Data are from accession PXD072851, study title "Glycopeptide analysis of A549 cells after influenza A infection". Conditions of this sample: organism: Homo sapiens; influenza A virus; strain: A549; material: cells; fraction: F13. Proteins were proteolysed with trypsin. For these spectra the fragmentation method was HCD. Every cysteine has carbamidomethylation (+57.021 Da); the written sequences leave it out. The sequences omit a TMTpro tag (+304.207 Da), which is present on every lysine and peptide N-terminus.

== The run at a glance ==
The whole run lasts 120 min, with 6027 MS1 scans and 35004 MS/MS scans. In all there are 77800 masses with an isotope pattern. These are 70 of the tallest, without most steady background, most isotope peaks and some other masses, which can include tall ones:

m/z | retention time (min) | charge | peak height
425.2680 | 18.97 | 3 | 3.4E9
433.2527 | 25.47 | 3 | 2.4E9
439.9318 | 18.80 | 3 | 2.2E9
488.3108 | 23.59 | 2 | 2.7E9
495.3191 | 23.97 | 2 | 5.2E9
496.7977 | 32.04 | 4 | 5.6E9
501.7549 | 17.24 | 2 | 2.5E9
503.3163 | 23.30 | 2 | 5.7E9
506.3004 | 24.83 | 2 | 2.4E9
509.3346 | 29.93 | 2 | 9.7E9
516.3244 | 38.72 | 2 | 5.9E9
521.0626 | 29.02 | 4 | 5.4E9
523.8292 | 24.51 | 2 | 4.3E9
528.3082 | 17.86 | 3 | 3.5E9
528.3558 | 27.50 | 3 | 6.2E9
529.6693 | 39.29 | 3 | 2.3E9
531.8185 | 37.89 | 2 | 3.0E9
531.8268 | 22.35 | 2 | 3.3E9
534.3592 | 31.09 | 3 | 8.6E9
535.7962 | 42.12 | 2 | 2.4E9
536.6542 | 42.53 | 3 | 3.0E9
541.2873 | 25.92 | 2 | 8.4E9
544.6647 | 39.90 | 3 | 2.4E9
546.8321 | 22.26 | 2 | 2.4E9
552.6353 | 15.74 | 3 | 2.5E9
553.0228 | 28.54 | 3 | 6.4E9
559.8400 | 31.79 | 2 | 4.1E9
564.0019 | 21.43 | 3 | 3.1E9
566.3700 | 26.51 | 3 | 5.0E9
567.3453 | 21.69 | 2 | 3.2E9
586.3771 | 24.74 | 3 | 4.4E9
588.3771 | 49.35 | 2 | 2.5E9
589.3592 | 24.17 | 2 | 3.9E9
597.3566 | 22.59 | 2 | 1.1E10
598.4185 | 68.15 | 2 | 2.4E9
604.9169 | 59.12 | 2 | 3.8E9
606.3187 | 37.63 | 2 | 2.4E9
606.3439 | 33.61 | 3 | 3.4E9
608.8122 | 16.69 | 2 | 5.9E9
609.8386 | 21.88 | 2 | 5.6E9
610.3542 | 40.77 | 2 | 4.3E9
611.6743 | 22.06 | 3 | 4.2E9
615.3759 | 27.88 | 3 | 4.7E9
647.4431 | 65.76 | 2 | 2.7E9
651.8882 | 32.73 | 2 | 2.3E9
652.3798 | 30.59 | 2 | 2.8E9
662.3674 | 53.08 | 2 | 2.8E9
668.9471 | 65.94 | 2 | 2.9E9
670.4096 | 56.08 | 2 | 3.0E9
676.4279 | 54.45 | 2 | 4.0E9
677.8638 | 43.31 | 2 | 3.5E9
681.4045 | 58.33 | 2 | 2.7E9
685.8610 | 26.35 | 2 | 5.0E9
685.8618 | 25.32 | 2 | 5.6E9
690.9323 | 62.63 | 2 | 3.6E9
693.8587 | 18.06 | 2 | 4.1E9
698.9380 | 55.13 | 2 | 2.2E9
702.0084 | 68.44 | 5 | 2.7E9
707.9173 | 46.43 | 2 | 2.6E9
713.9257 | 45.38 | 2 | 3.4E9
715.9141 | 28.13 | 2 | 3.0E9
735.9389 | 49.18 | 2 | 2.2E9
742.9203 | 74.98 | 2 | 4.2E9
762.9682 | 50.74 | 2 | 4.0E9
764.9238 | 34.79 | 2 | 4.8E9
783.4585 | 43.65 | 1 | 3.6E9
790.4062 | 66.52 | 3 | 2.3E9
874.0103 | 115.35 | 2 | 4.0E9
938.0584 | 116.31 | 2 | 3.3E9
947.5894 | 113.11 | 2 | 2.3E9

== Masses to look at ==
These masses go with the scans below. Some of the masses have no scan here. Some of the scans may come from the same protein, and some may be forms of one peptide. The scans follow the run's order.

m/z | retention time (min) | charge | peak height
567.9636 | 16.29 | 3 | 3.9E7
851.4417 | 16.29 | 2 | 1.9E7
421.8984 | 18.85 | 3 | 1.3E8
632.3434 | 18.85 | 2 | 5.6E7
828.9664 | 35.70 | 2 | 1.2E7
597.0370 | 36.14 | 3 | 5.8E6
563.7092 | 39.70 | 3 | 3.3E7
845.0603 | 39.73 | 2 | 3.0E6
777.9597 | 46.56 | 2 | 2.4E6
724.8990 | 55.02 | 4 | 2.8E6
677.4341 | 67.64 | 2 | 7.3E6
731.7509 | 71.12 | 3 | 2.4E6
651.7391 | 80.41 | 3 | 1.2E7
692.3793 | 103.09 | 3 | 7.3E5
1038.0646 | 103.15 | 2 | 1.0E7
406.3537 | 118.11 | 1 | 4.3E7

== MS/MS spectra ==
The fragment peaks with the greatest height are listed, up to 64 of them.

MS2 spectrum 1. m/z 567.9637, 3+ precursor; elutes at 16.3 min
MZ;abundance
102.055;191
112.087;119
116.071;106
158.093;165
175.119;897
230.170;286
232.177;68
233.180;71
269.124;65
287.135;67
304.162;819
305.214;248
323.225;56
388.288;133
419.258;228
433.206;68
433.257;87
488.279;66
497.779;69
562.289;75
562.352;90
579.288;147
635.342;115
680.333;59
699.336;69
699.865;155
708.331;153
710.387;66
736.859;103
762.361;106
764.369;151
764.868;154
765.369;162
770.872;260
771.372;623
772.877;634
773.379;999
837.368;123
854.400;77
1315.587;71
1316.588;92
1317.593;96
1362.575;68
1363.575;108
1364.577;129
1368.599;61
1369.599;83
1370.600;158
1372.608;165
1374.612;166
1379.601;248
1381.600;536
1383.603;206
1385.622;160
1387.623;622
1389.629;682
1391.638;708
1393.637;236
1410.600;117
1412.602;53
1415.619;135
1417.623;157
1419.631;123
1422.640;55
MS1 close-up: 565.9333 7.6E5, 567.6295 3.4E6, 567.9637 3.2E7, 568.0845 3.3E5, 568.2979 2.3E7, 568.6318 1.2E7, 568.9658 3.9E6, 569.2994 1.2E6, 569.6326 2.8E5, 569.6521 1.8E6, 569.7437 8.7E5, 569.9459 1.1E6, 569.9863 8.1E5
Assignments: 175.119 [y1 +R], 304.162 [y2 +E], 433.206 [y3 +E], 433.257 [y4^2+ +K], 497.779 [y5^2+ +E], 419.258 [b1 +N], 579.288 [b2 +C], 708.331 [b3 +E], 837.368 [b4 +E], 635.342 [b5^2+ +K], 699.865 [b6^2+ +E], 158.093 [y1-NH3], 287.135 [y2-NH3], 680.333 [a3], 102.055 [imm. E], 112.087 [imm. R-NH3], 305.214 [tag ion]
Top candidate: NCEEKEER
How sure: 99%
Protein: Crooked neck-like protein 1 (CRNKL1, Q9BZJ0)

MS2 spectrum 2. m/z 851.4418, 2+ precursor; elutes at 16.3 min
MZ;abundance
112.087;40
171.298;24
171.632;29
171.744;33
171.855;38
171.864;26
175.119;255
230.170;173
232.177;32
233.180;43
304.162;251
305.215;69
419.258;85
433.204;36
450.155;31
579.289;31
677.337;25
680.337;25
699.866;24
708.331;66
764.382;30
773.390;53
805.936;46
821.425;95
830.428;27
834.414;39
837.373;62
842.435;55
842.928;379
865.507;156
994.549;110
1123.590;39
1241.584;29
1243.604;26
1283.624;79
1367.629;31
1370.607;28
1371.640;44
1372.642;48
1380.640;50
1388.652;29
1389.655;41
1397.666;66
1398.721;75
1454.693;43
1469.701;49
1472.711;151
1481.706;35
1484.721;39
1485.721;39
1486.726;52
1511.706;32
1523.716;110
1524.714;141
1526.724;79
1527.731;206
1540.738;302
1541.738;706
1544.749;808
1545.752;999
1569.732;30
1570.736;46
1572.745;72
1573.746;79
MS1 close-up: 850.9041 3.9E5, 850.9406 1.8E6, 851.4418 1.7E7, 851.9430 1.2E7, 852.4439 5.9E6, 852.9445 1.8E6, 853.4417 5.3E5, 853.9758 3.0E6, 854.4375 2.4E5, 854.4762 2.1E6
Same neutral mass as scan 1, in a different charge state and at about the same time. The peaks in common include that scan's b1, b2, b3, b4, b6^2+, y1, y2 and y3.
Assignments: 175.119 [y1 +R], 304.162 [y2 +E], 433.204 [y3 +E], 865.507 [y4 +K], 994.549 [y5 +E], 1123.590 [y6 +E], 1283.624 [y7 +C], 419.258 [b1 +N], 579.289 [b2 +C], 708.331 [b3 +E], 837.373 [b4 +E], 1398.721 [b6 +KE], 699.866 [b6^2+], 764.382 [b7^2+ +E], 680.337 [a3], 842.435 [p-H2O^2+], 842.928 [p-NH3^2+], 112.087 [imm. R-NH3], 305.215 [tag ion]
Top candidate: NCEEKEER
How sure: 99%
Protein: Crooked neck-like protein 1 (CRNKL1, Q9BZJ0)

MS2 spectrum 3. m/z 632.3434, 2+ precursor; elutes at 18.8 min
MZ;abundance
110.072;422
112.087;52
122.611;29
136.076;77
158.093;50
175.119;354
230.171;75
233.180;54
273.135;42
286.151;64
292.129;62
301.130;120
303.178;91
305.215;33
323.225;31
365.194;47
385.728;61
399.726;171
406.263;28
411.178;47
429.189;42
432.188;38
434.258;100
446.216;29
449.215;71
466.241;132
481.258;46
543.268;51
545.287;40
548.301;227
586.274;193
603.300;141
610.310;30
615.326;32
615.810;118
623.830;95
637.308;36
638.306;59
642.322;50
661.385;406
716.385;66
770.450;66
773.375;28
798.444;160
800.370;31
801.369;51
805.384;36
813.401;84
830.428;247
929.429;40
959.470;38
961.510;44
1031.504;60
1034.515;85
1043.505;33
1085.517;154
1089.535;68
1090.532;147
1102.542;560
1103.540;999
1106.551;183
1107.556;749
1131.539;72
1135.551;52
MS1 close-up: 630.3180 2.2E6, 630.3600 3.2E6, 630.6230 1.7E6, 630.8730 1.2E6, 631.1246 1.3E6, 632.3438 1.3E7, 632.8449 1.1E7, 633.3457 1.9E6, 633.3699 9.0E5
Assignments: 175.119 [y1 +R], 303.178 [y2 +Q], 466.241 [y3 +Y], 603.300 [y4 +H], 716.385 [y5 +I], 830.428 [y6 +N], 434.258 [b1 +E], 548.301 [b2 +N], 661.385 [b3 +I], 798.444 [b4 +H], 399.726 [b4^2+], 961.510 [b5 +Y], 481.258 [b5^2+], 545.287 [b6^2+ +Q], 158.093 [y1-NH3], 286.151 [y2-NH3], 449.215 [y3-NH3], 586.274 [y4-NH3], 813.401 [y6-NH3], 406.263 [a1], 770.450 [a4], 623.830 [p-NH3^2+], 273.135 [internal HY-CO], 292.129 [internal YQ], 301.130 [internal HY], 365.194 [internal NIH], 429.189 [internal HYQ], 110.072 [imm. H], 112.087 [imm. R-NH3], 136.076 [imm. Y], 305.215 [tag ion]
Top candidate: ENIHYQR
How sure: 99%
Protein: Contactin-1 (CNTN1, Q12860)

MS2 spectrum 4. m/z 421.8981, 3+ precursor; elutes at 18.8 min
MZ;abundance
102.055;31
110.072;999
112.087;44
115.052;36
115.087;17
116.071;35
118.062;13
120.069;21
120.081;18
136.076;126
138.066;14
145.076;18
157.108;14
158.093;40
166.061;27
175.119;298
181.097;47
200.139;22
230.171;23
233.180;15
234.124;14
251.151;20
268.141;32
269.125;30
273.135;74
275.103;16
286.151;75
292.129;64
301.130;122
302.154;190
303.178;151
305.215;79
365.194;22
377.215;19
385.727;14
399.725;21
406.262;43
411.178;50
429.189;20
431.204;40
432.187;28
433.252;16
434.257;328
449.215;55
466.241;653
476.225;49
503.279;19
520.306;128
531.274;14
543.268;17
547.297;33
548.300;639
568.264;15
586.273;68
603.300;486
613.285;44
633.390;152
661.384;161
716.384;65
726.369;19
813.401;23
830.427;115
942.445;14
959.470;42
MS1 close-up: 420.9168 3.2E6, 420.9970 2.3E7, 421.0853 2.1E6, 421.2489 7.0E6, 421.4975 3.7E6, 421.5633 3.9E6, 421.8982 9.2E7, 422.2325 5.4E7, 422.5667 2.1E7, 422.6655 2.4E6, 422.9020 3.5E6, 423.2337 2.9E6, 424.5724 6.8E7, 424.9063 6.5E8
Same neutral mass as scan 3, at another charge and at about the same time. Shared peaks include that scan's b3, b4^2+, y1, y2, y3, y4, y5 and y6.
Assignments: 175.119 [y1 +R], 303.178 [y2 +Q], 466.241 [y3 +Y], 603.300 [y4 +H], 302.154 [y4^2+], 716.384 [y5 +I], 830.427 [y6 +N], 434.257 [b1 +E], 548.300 [b2 +N], 661.384 [b3 +I], 399.725 [b4^2+ +H], 157.108 [y1-H2O], 158.093 [y1-NH3], 286.151 [y2-NH3], 449.215 [y3-NH3], 586.273 [y4-NH3], 813.401 [y6-NH3], 531.274 [b2-NH3], 406.262 [a1], 520.306 [a2], 633.390 [a3], 251.151 [internal IH], 273.135 [internal HY-CO], 292.129 [internal YQ], 301.130 [internal HY], 365.194 [internal NIH], 429.189 [internal HYQ], 102.055 [imm. E], 110.072 [imm. H], 112.087 [imm. R-NH3], 136.076 [imm. Y], 305.215 [tag ion]
Top candidate: ENIHYQR
How sure: 99%
Protein: Contactin-1 (CNTN1, Q12860)

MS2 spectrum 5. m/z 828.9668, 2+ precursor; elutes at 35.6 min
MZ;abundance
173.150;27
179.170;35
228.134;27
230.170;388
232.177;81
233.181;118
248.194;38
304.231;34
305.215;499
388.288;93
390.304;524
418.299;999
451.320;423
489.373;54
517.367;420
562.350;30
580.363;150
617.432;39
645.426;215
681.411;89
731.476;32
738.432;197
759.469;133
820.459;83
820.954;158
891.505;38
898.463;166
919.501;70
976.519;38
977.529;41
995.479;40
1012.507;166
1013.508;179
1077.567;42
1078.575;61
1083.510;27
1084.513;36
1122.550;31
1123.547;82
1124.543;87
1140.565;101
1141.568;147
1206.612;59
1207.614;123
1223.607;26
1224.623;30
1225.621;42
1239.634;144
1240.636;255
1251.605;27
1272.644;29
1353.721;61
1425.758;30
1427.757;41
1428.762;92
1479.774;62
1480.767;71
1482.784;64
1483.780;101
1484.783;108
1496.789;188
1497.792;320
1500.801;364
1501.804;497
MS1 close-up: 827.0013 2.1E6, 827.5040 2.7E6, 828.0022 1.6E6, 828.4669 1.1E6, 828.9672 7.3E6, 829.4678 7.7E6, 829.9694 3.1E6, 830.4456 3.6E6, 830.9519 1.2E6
Assignments: 451.320 [y1 +K], 580.363 [y2 +E], 681.411 [y3 +T], 738.432 [y4 +G], 898.463 [y5 +C], 1012.507 [y6 +N], 1140.565 [y7 +Q], 1239.634 [y8 +V], 418.299 [b1 +I], 517.367 [b2 +V], 645.426 [b3 +Q], 759.469 [b4 +N], 919.501 [b5 +C], 976.519 [b6 +G], 1077.567 [b7 +T], 1206.612 [b8 +E], 562.350 [y2-H2O], 995.479 [y6-NH3], 1122.550 [y7-H2O], 1123.547 [y7-NH3], 390.304 [a1], 489.373 [a2], 617.432 [a3], 731.476 [a4], 891.505 [a5], 820.459 [p-NH3^2+], 228.134 [internal VQ], 305.215 [tag ion], 820.954 [p-NH3^2+ isotope], 977.529 [b6 isotope], 1013.508 [y6 isotope], 1124.543 [y7-NH3 isotope]
Top candidate: IVQNCGTEK
How sure: 99%
Protein: Metal transporter CNNM4 (CNNM4, Q6P4Q7) (or a close relative)

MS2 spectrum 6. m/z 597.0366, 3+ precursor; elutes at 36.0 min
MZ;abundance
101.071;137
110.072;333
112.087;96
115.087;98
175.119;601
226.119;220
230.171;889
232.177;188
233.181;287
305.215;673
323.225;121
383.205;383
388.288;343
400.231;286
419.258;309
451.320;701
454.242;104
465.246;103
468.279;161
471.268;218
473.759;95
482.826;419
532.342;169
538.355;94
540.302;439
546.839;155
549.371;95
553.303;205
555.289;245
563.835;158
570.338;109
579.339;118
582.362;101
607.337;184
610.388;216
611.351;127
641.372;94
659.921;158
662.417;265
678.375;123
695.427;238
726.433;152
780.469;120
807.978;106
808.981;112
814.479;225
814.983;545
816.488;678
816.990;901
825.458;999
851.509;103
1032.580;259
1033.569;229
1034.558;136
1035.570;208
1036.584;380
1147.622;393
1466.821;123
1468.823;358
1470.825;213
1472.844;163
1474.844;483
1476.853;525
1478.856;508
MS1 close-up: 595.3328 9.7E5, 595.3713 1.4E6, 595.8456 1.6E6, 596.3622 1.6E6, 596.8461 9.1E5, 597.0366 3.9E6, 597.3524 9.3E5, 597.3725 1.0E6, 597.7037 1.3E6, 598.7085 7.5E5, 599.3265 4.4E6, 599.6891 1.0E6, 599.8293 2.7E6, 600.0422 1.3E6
Assignments: 175.119 [y1 +R], 400.231 [y3 +PQ], 471.268 [y4 +A], 570.338 [y5 +V], 641.372 [y6 +A], 825.458 [y8 +PS], 419.258 [b1 +N], 532.342 [b2 +L], 482.826 [b3^2+ +K], 610.388 [b6^2+ +PSA], 659.921 [b7^2+ +V], 383.205 [y3-NH3], 454.242 [y4-NH3], 101.071 [imm. Q], 112.087 [imm. R-NH3], 305.215 [tag ion]
Top candidate: NLKPSAVAPQR
How sure: 99%
Protein: Exportin-6 (XPO6, Q96QU8)

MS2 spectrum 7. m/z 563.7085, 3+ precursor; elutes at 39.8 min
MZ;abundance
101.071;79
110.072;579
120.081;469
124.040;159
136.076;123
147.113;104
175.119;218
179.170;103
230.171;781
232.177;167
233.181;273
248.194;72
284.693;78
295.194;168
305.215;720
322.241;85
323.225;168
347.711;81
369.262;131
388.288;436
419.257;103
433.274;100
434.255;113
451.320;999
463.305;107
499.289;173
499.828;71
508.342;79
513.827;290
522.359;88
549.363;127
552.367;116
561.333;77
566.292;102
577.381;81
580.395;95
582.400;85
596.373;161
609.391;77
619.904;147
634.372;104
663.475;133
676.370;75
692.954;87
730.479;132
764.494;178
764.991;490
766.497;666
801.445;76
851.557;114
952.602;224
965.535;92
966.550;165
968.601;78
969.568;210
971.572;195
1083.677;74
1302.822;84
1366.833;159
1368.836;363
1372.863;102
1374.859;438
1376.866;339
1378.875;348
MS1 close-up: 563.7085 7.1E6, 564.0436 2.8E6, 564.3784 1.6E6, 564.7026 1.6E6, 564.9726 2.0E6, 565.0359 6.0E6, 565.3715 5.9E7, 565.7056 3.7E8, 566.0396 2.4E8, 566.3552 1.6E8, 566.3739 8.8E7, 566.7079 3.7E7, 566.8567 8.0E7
Assignments: 451.320 [y1 +K], 663.475 [y3 +VL], 851.557 [y5 +ST], 952.602 [y6 +T], 369.262 [b1^2+ +K], 463.305 [b3^2+ +TS], 513.827 [b4^2+ +T], 619.904 [b6^2+ +VL], 305.215 [tag ion]
Top candidate: KTSTVLK
How sure: 98%
Protein: Gem-associated protein 4 (GEMIN4, P57678)

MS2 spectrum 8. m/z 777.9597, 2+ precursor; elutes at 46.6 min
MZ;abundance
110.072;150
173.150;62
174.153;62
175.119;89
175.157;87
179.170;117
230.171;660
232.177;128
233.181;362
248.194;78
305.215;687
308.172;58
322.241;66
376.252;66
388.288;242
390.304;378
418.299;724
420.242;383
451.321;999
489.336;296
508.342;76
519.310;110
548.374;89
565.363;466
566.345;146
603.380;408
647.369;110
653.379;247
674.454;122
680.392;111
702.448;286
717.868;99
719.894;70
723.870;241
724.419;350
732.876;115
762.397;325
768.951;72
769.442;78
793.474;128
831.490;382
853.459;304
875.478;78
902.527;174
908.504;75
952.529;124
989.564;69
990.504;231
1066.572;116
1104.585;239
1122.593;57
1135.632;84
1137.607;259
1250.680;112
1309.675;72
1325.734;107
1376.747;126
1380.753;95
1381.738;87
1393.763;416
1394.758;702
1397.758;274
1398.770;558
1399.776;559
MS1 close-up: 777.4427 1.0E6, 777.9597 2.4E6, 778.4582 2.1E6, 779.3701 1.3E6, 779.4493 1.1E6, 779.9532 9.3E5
Assignments: 451.321 [y1 +K], 566.345 [y2 +D], 653.379 [y3 +S], 724.419 [y4 +A], 853.459 [y5 +E], 952.529 [y6 +V], 1066.572 [y7 +N], 1137.607 [y8 +A], 418.299 [b1 +I], 489.336 [b2 +A], 603.380 [b3 +N], 702.448 [b4 +V], 831.490 [b5 +E], 902.527 [b6 +A], 989.564 [b7 +S], 1104.585 [b8 +D], 390.304 [a1], 674.454 [a4], 768.951 [p-H2O^2+], 769.442 [p-NH3^2+], 305.215 [tag ion]
Top candidate: IANVEASDK
How sure: 90%
Protein: Contactin-1 (CNTN1, Q12860)

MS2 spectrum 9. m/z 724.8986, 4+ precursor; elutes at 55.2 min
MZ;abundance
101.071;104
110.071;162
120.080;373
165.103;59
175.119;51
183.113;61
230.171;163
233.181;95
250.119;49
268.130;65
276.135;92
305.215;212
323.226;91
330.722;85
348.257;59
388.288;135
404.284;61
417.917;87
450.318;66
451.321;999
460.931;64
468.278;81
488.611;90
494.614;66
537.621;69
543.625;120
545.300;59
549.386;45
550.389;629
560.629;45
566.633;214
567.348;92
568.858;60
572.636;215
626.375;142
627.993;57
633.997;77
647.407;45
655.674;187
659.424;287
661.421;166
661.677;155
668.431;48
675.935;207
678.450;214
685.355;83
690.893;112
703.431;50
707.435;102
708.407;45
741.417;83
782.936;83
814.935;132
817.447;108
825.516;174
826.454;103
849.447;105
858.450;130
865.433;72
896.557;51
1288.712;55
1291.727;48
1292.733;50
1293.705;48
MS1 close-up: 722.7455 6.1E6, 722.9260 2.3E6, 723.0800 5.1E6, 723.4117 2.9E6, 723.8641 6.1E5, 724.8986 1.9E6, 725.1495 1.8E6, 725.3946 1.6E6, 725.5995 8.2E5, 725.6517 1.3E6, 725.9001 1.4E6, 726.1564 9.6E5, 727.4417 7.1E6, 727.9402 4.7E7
Assignments: 451.321 [y1 +K], 550.389 [y2 +V], 678.450 [y3 +Q], 825.516 [y4 +F], 896.557 [y5 +A], 468.278 [b1 +Y], 567.348 [b2 +V], 568.858 [b4^2+ +HK], 626.375 [b5^2+ +D], 417.917 [b5^3+], 690.893 [b6^2+ +E], 460.931 [b6^3+], 741.417 [b7^2+ +T], 494.614 [b7^3+], 814.935 [b8^2+ +M[+15.9949]], 543.625 [b8^3+], 858.450 [b9^2+ +S], 572.636 [b9^3+], 633.997 [b11^3+ +PS], 661.421 [y3-NH3], 849.447 [b9-H2O^2+], 276.135 [internal FQ], 101.071 [imm. Q], 110.071 [imm. H], 120.080 [imm. F], 305.215 [tag ion]
Top candidate: YVHKDETM[+15.9949]SPSTAFQVK
How sure: 99%
Protein: Contactin-1 (CNTN1, Q12860)

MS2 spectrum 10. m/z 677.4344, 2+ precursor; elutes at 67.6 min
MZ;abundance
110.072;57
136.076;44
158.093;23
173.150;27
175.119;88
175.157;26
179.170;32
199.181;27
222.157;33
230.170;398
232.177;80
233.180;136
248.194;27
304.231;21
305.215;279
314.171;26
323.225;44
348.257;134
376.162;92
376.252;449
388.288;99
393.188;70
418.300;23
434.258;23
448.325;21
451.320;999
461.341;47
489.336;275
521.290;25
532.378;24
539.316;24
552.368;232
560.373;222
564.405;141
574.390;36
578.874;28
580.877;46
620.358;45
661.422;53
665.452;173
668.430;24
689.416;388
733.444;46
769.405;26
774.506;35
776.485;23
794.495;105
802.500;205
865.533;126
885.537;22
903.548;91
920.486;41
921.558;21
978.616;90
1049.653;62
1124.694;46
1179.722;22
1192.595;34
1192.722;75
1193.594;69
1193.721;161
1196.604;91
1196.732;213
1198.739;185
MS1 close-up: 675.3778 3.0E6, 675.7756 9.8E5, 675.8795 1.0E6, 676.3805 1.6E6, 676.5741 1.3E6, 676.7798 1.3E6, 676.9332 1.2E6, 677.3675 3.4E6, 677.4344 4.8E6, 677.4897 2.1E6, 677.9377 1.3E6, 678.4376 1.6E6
Assignments: 451.320 [y1 +K], 552.368 [y2 +T], 665.452 [y3 +L], 794.495 [y4 +E], 865.533 [y5 +A], 978.616 [y6 +L], 376.252 [b1 +A], 489.336 [b2 +L], 560.373 [b3 +A], 689.416 [b4 +E], 802.500 [b5 +L], 903.548 [b6 +T], 776.485 [y4-H2O], 885.537 [b6-H2O], 348.257 [a1], 461.341 [a2], 532.378 [a3], 661.422 [a4], 774.506 [a5], 668.430 [p-H2O^2+], 314.171 [internal LAE], 305.215 [tag ion]
Top candidate: ALAELTK
How sure: 99%
Protein: Gem-associated protein 4 (GEMIN4, P57678) (or a close relative)

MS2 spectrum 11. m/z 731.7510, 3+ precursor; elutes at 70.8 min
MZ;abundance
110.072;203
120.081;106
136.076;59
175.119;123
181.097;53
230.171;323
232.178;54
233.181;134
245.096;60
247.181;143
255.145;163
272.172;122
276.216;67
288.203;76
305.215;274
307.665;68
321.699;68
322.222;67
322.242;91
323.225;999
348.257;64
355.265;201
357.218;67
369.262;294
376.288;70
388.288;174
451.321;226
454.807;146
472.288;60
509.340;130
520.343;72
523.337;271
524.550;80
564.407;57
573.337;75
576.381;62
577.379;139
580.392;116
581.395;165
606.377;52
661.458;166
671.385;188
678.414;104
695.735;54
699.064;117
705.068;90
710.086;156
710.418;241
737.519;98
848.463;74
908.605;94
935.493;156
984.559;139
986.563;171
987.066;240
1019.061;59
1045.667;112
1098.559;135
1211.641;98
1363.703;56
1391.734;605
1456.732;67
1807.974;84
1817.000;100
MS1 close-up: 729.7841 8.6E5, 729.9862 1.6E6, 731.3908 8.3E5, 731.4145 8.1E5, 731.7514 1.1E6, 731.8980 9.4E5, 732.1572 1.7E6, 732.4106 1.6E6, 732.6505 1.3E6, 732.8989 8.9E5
Assignments: 175.119 [y1 +R], 272.172 [y2 +P], 472.288 [y4 +SL], 573.337 [y5 +T], 848.463 [y7 +FQ], 935.493 [y8 +S], 1098.559 [y9 +Y], 1211.641 [y10 +L], 737.519 [b1 +K], 369.262 [b1^2+], 255.145 [y2-NH3], 1391.734 [y12-CH4SO], 710.086 [p-CH4SO^3+], 120.081 [imm. F], 136.076 [imm. Y], 305.215 [tag ion], 710.418 [p-CH4SO^3+ isotope]
Top candidate: KPM[+15.9949]LYSFQTSLPR isolated at M+1
How sure: 99%
Protein: Carnitine O-palmitoyltransferase 1, liver isoform (CPT1A, P50416)

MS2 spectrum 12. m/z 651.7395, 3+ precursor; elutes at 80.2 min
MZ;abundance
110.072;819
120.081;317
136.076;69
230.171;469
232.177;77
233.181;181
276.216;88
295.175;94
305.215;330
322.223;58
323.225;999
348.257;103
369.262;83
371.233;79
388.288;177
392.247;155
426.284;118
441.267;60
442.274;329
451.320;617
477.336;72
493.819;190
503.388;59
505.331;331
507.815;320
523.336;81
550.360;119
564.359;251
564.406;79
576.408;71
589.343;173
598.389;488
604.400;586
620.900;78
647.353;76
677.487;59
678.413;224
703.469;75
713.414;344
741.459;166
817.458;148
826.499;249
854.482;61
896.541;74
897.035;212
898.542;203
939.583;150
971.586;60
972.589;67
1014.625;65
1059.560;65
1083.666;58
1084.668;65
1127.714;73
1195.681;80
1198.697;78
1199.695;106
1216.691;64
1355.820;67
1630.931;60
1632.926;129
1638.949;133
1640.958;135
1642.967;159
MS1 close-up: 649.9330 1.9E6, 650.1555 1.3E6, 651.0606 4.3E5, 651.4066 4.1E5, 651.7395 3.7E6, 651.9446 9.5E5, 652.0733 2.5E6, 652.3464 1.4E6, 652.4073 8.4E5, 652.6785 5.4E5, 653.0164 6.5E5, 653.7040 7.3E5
Assignments: 451.320 [y1 +K], 598.389 [y2 +F], 713.414 [y3 +D], 826.499 [y4 +I], 939.583 [y5 +L], 1216.691 [y7 +NY], 369.262 [b1^2+ +K], 426.284 [b2^2+ +N], 1014.625 [b3 +Y], 507.815 [b3^2+], 1127.714 [b4 +L], 564.359 [b4^2+], 620.900 [b5^2+ +I], 1355.820 [b6 +D], 678.413 [b6^2+], 120.081 [imm. F], 136.076 [imm. Y], 305.215 [tag ion]
Top candidate: KNYLIDFK
How sure: 99%
Protein: Testis-expressed protein 10 (TEX10, Q9NXF1)

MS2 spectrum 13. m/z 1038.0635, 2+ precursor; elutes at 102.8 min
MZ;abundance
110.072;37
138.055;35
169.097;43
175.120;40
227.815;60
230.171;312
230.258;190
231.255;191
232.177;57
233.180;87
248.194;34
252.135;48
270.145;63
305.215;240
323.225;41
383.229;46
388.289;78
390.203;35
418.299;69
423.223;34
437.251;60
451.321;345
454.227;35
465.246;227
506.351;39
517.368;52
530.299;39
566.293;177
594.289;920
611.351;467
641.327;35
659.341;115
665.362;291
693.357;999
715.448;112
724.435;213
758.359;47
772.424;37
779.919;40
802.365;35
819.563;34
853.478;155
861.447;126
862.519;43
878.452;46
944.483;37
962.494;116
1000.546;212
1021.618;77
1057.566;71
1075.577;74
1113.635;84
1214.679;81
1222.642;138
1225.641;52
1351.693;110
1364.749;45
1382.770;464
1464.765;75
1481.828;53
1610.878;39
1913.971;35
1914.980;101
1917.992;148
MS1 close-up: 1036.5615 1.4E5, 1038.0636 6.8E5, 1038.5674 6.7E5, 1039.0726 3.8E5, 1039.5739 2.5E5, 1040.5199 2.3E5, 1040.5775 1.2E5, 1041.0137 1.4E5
Assignments: 451.321 [y1 +K], 611.351 [y2 +C], 724.435 [y3 +I], 853.478 [y4 +E], 1000.546 [y5 +F], 1113.635 [y6 +L], 1214.679 [y7 +T], 1382.770 [y9 +PA], 1481.828 [y10 +V], 1610.878 [y11 +E], 465.246 [b1 +C], 594.289 [b2 +E], 693.357 [b3 +V], 861.447 [b5 +PA], 962.494 [b6 +T], 1075.577 [b7 +L], 1222.642 [b8 +F], 1351.693 [b9 +E], 1464.765 [b10 +I], 1364.749 [y9-H2O], 944.483 [b6-H2O], 1057.566 [b7-H2O], 437.251 [a1], 566.293 [a2], 665.362 [a3], 169.097 [internal PA], 252.135 [internal PAT-H2O], 270.145 [internal PAT], 383.229 [internal PATL], 390.203 [internal LFE], 530.299 [internal PATLF], 659.341 [internal PATLFE], 305.215 [tag ion]
Top candidate: CEVPATLFEICK
How sure: 99%
Protein: Gem-associated protein 4 (GEMIN4, P57678)

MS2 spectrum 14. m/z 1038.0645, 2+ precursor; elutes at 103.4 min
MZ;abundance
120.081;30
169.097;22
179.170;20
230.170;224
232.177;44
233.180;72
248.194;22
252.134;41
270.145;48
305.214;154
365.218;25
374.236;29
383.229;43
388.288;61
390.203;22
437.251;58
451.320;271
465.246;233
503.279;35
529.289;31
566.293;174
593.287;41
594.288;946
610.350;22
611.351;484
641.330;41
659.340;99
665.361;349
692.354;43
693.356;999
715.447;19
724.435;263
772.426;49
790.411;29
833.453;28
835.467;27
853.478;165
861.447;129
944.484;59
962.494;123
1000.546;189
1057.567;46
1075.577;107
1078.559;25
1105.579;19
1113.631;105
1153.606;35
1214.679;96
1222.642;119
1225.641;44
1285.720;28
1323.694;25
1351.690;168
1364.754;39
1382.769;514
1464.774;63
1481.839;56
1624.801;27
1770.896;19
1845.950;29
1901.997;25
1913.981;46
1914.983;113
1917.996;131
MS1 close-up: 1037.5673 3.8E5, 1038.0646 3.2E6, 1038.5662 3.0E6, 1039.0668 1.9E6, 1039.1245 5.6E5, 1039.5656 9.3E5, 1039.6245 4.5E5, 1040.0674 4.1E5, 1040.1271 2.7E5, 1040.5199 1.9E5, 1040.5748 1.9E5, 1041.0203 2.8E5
Same precursor as scan 13. Shared peaks include scan 13's y2, y3, y4, y5, y6, y7, y9 and y10.
Assignments: 451.320 [y1 +K], 611.351 [y2 +C], 724.435 [y3 +I], 853.478 [y4 +E], 1000.546 [y5 +F], 1113.631 [y6 +L], 1214.679 [y7 +T], 1285.720 [y8 +A], 1382.769 [y9 +P], 1481.839 [y10 +V], 465.246 [b1 +C], 594.288 [b2 +E], 693.356 [b3 +V], 790.411 [b4 +P], 861.447 [b5 +A], 962.494 [b6 +T], 1075.577 [b7 +L], 1222.642 [b8 +F], 1351.690 [b9 +E], 1464.774 [b10 +I], 1624.801 [b11 +C], 835.467 [y4-H2O], 1364.754 [y9-H2O], 944.484 [b6-H2O], 1057.567 [b7-H2O], 437.251 [a1], 566.293 [a2], 665.361 [a3], 833.453 [a5], 1323.694 [a9], 169.097 [internal PA], 252.134 [internal PAT-H2O], 270.145 [internal PAT], 383.229 [internal PATL], 390.203 [internal LFE], 659.340 [internal PATLFE], 120.081 [imm. F], 305.214 [tag ion]
Top candidate: CEVPATLFEICK
How sure: 99%
Protein: Gem-associated protein 4 (GEMIN4, P57678)

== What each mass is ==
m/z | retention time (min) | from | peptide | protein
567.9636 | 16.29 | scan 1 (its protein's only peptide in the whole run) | NCEEKEER | CRNKL1 (rests on one peptide)
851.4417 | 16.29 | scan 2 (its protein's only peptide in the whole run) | NCEEKEER | CRNKL1 (rests on one peptide)
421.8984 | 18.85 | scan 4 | ENIHYQR | CNTN1
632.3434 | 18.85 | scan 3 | ENIHYQR | CNTN1
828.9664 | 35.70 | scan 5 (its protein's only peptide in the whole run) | IVQNCGTEK | CNNM4 (or a close relative) (rests on one peptide)
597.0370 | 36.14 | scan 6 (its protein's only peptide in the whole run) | NLKPSAVAPQR | XPO6 (rests on one peptide)
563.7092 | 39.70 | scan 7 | KTSTVLK | GEMIN4
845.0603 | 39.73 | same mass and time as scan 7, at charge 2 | KTSTVLK | GEMIN4
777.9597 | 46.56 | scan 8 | IANVEASDK | CNTN1
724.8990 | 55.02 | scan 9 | YVHKDETM[+15.9949]SPSTAFQVK | CNTN1
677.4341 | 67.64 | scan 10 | ALAELTK | GEMIN4 (or a close relative)
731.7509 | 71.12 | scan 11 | KPM[+15.9949]LYSFQTSLPR isolated at M+1 | CPT1A
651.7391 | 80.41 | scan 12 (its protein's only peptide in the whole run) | KNYLIDFK | TEX10 (rests on one peptide)
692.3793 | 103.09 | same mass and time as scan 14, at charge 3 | CEVPATLFEICK | GEMIN4
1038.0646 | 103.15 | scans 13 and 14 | CEVPATLFEICK | GEMIN4
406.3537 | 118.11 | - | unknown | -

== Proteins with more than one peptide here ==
- Scans 3, 4, 8 and 9: 3 peptides of Contactin-1 (CNTN1, Q12860). These scans cover residues 198-206, 552-558 and 767-783 of its 1018 residues.
- Scans 7, 10, 13 and 14: 3 peptides of Gem-associated protein 4 (GEMIN4, P57678). These scans cover residues 30-36, 389-395 and 784-795 of its 1058 residues. 1 of the peptides could also come from a close relative.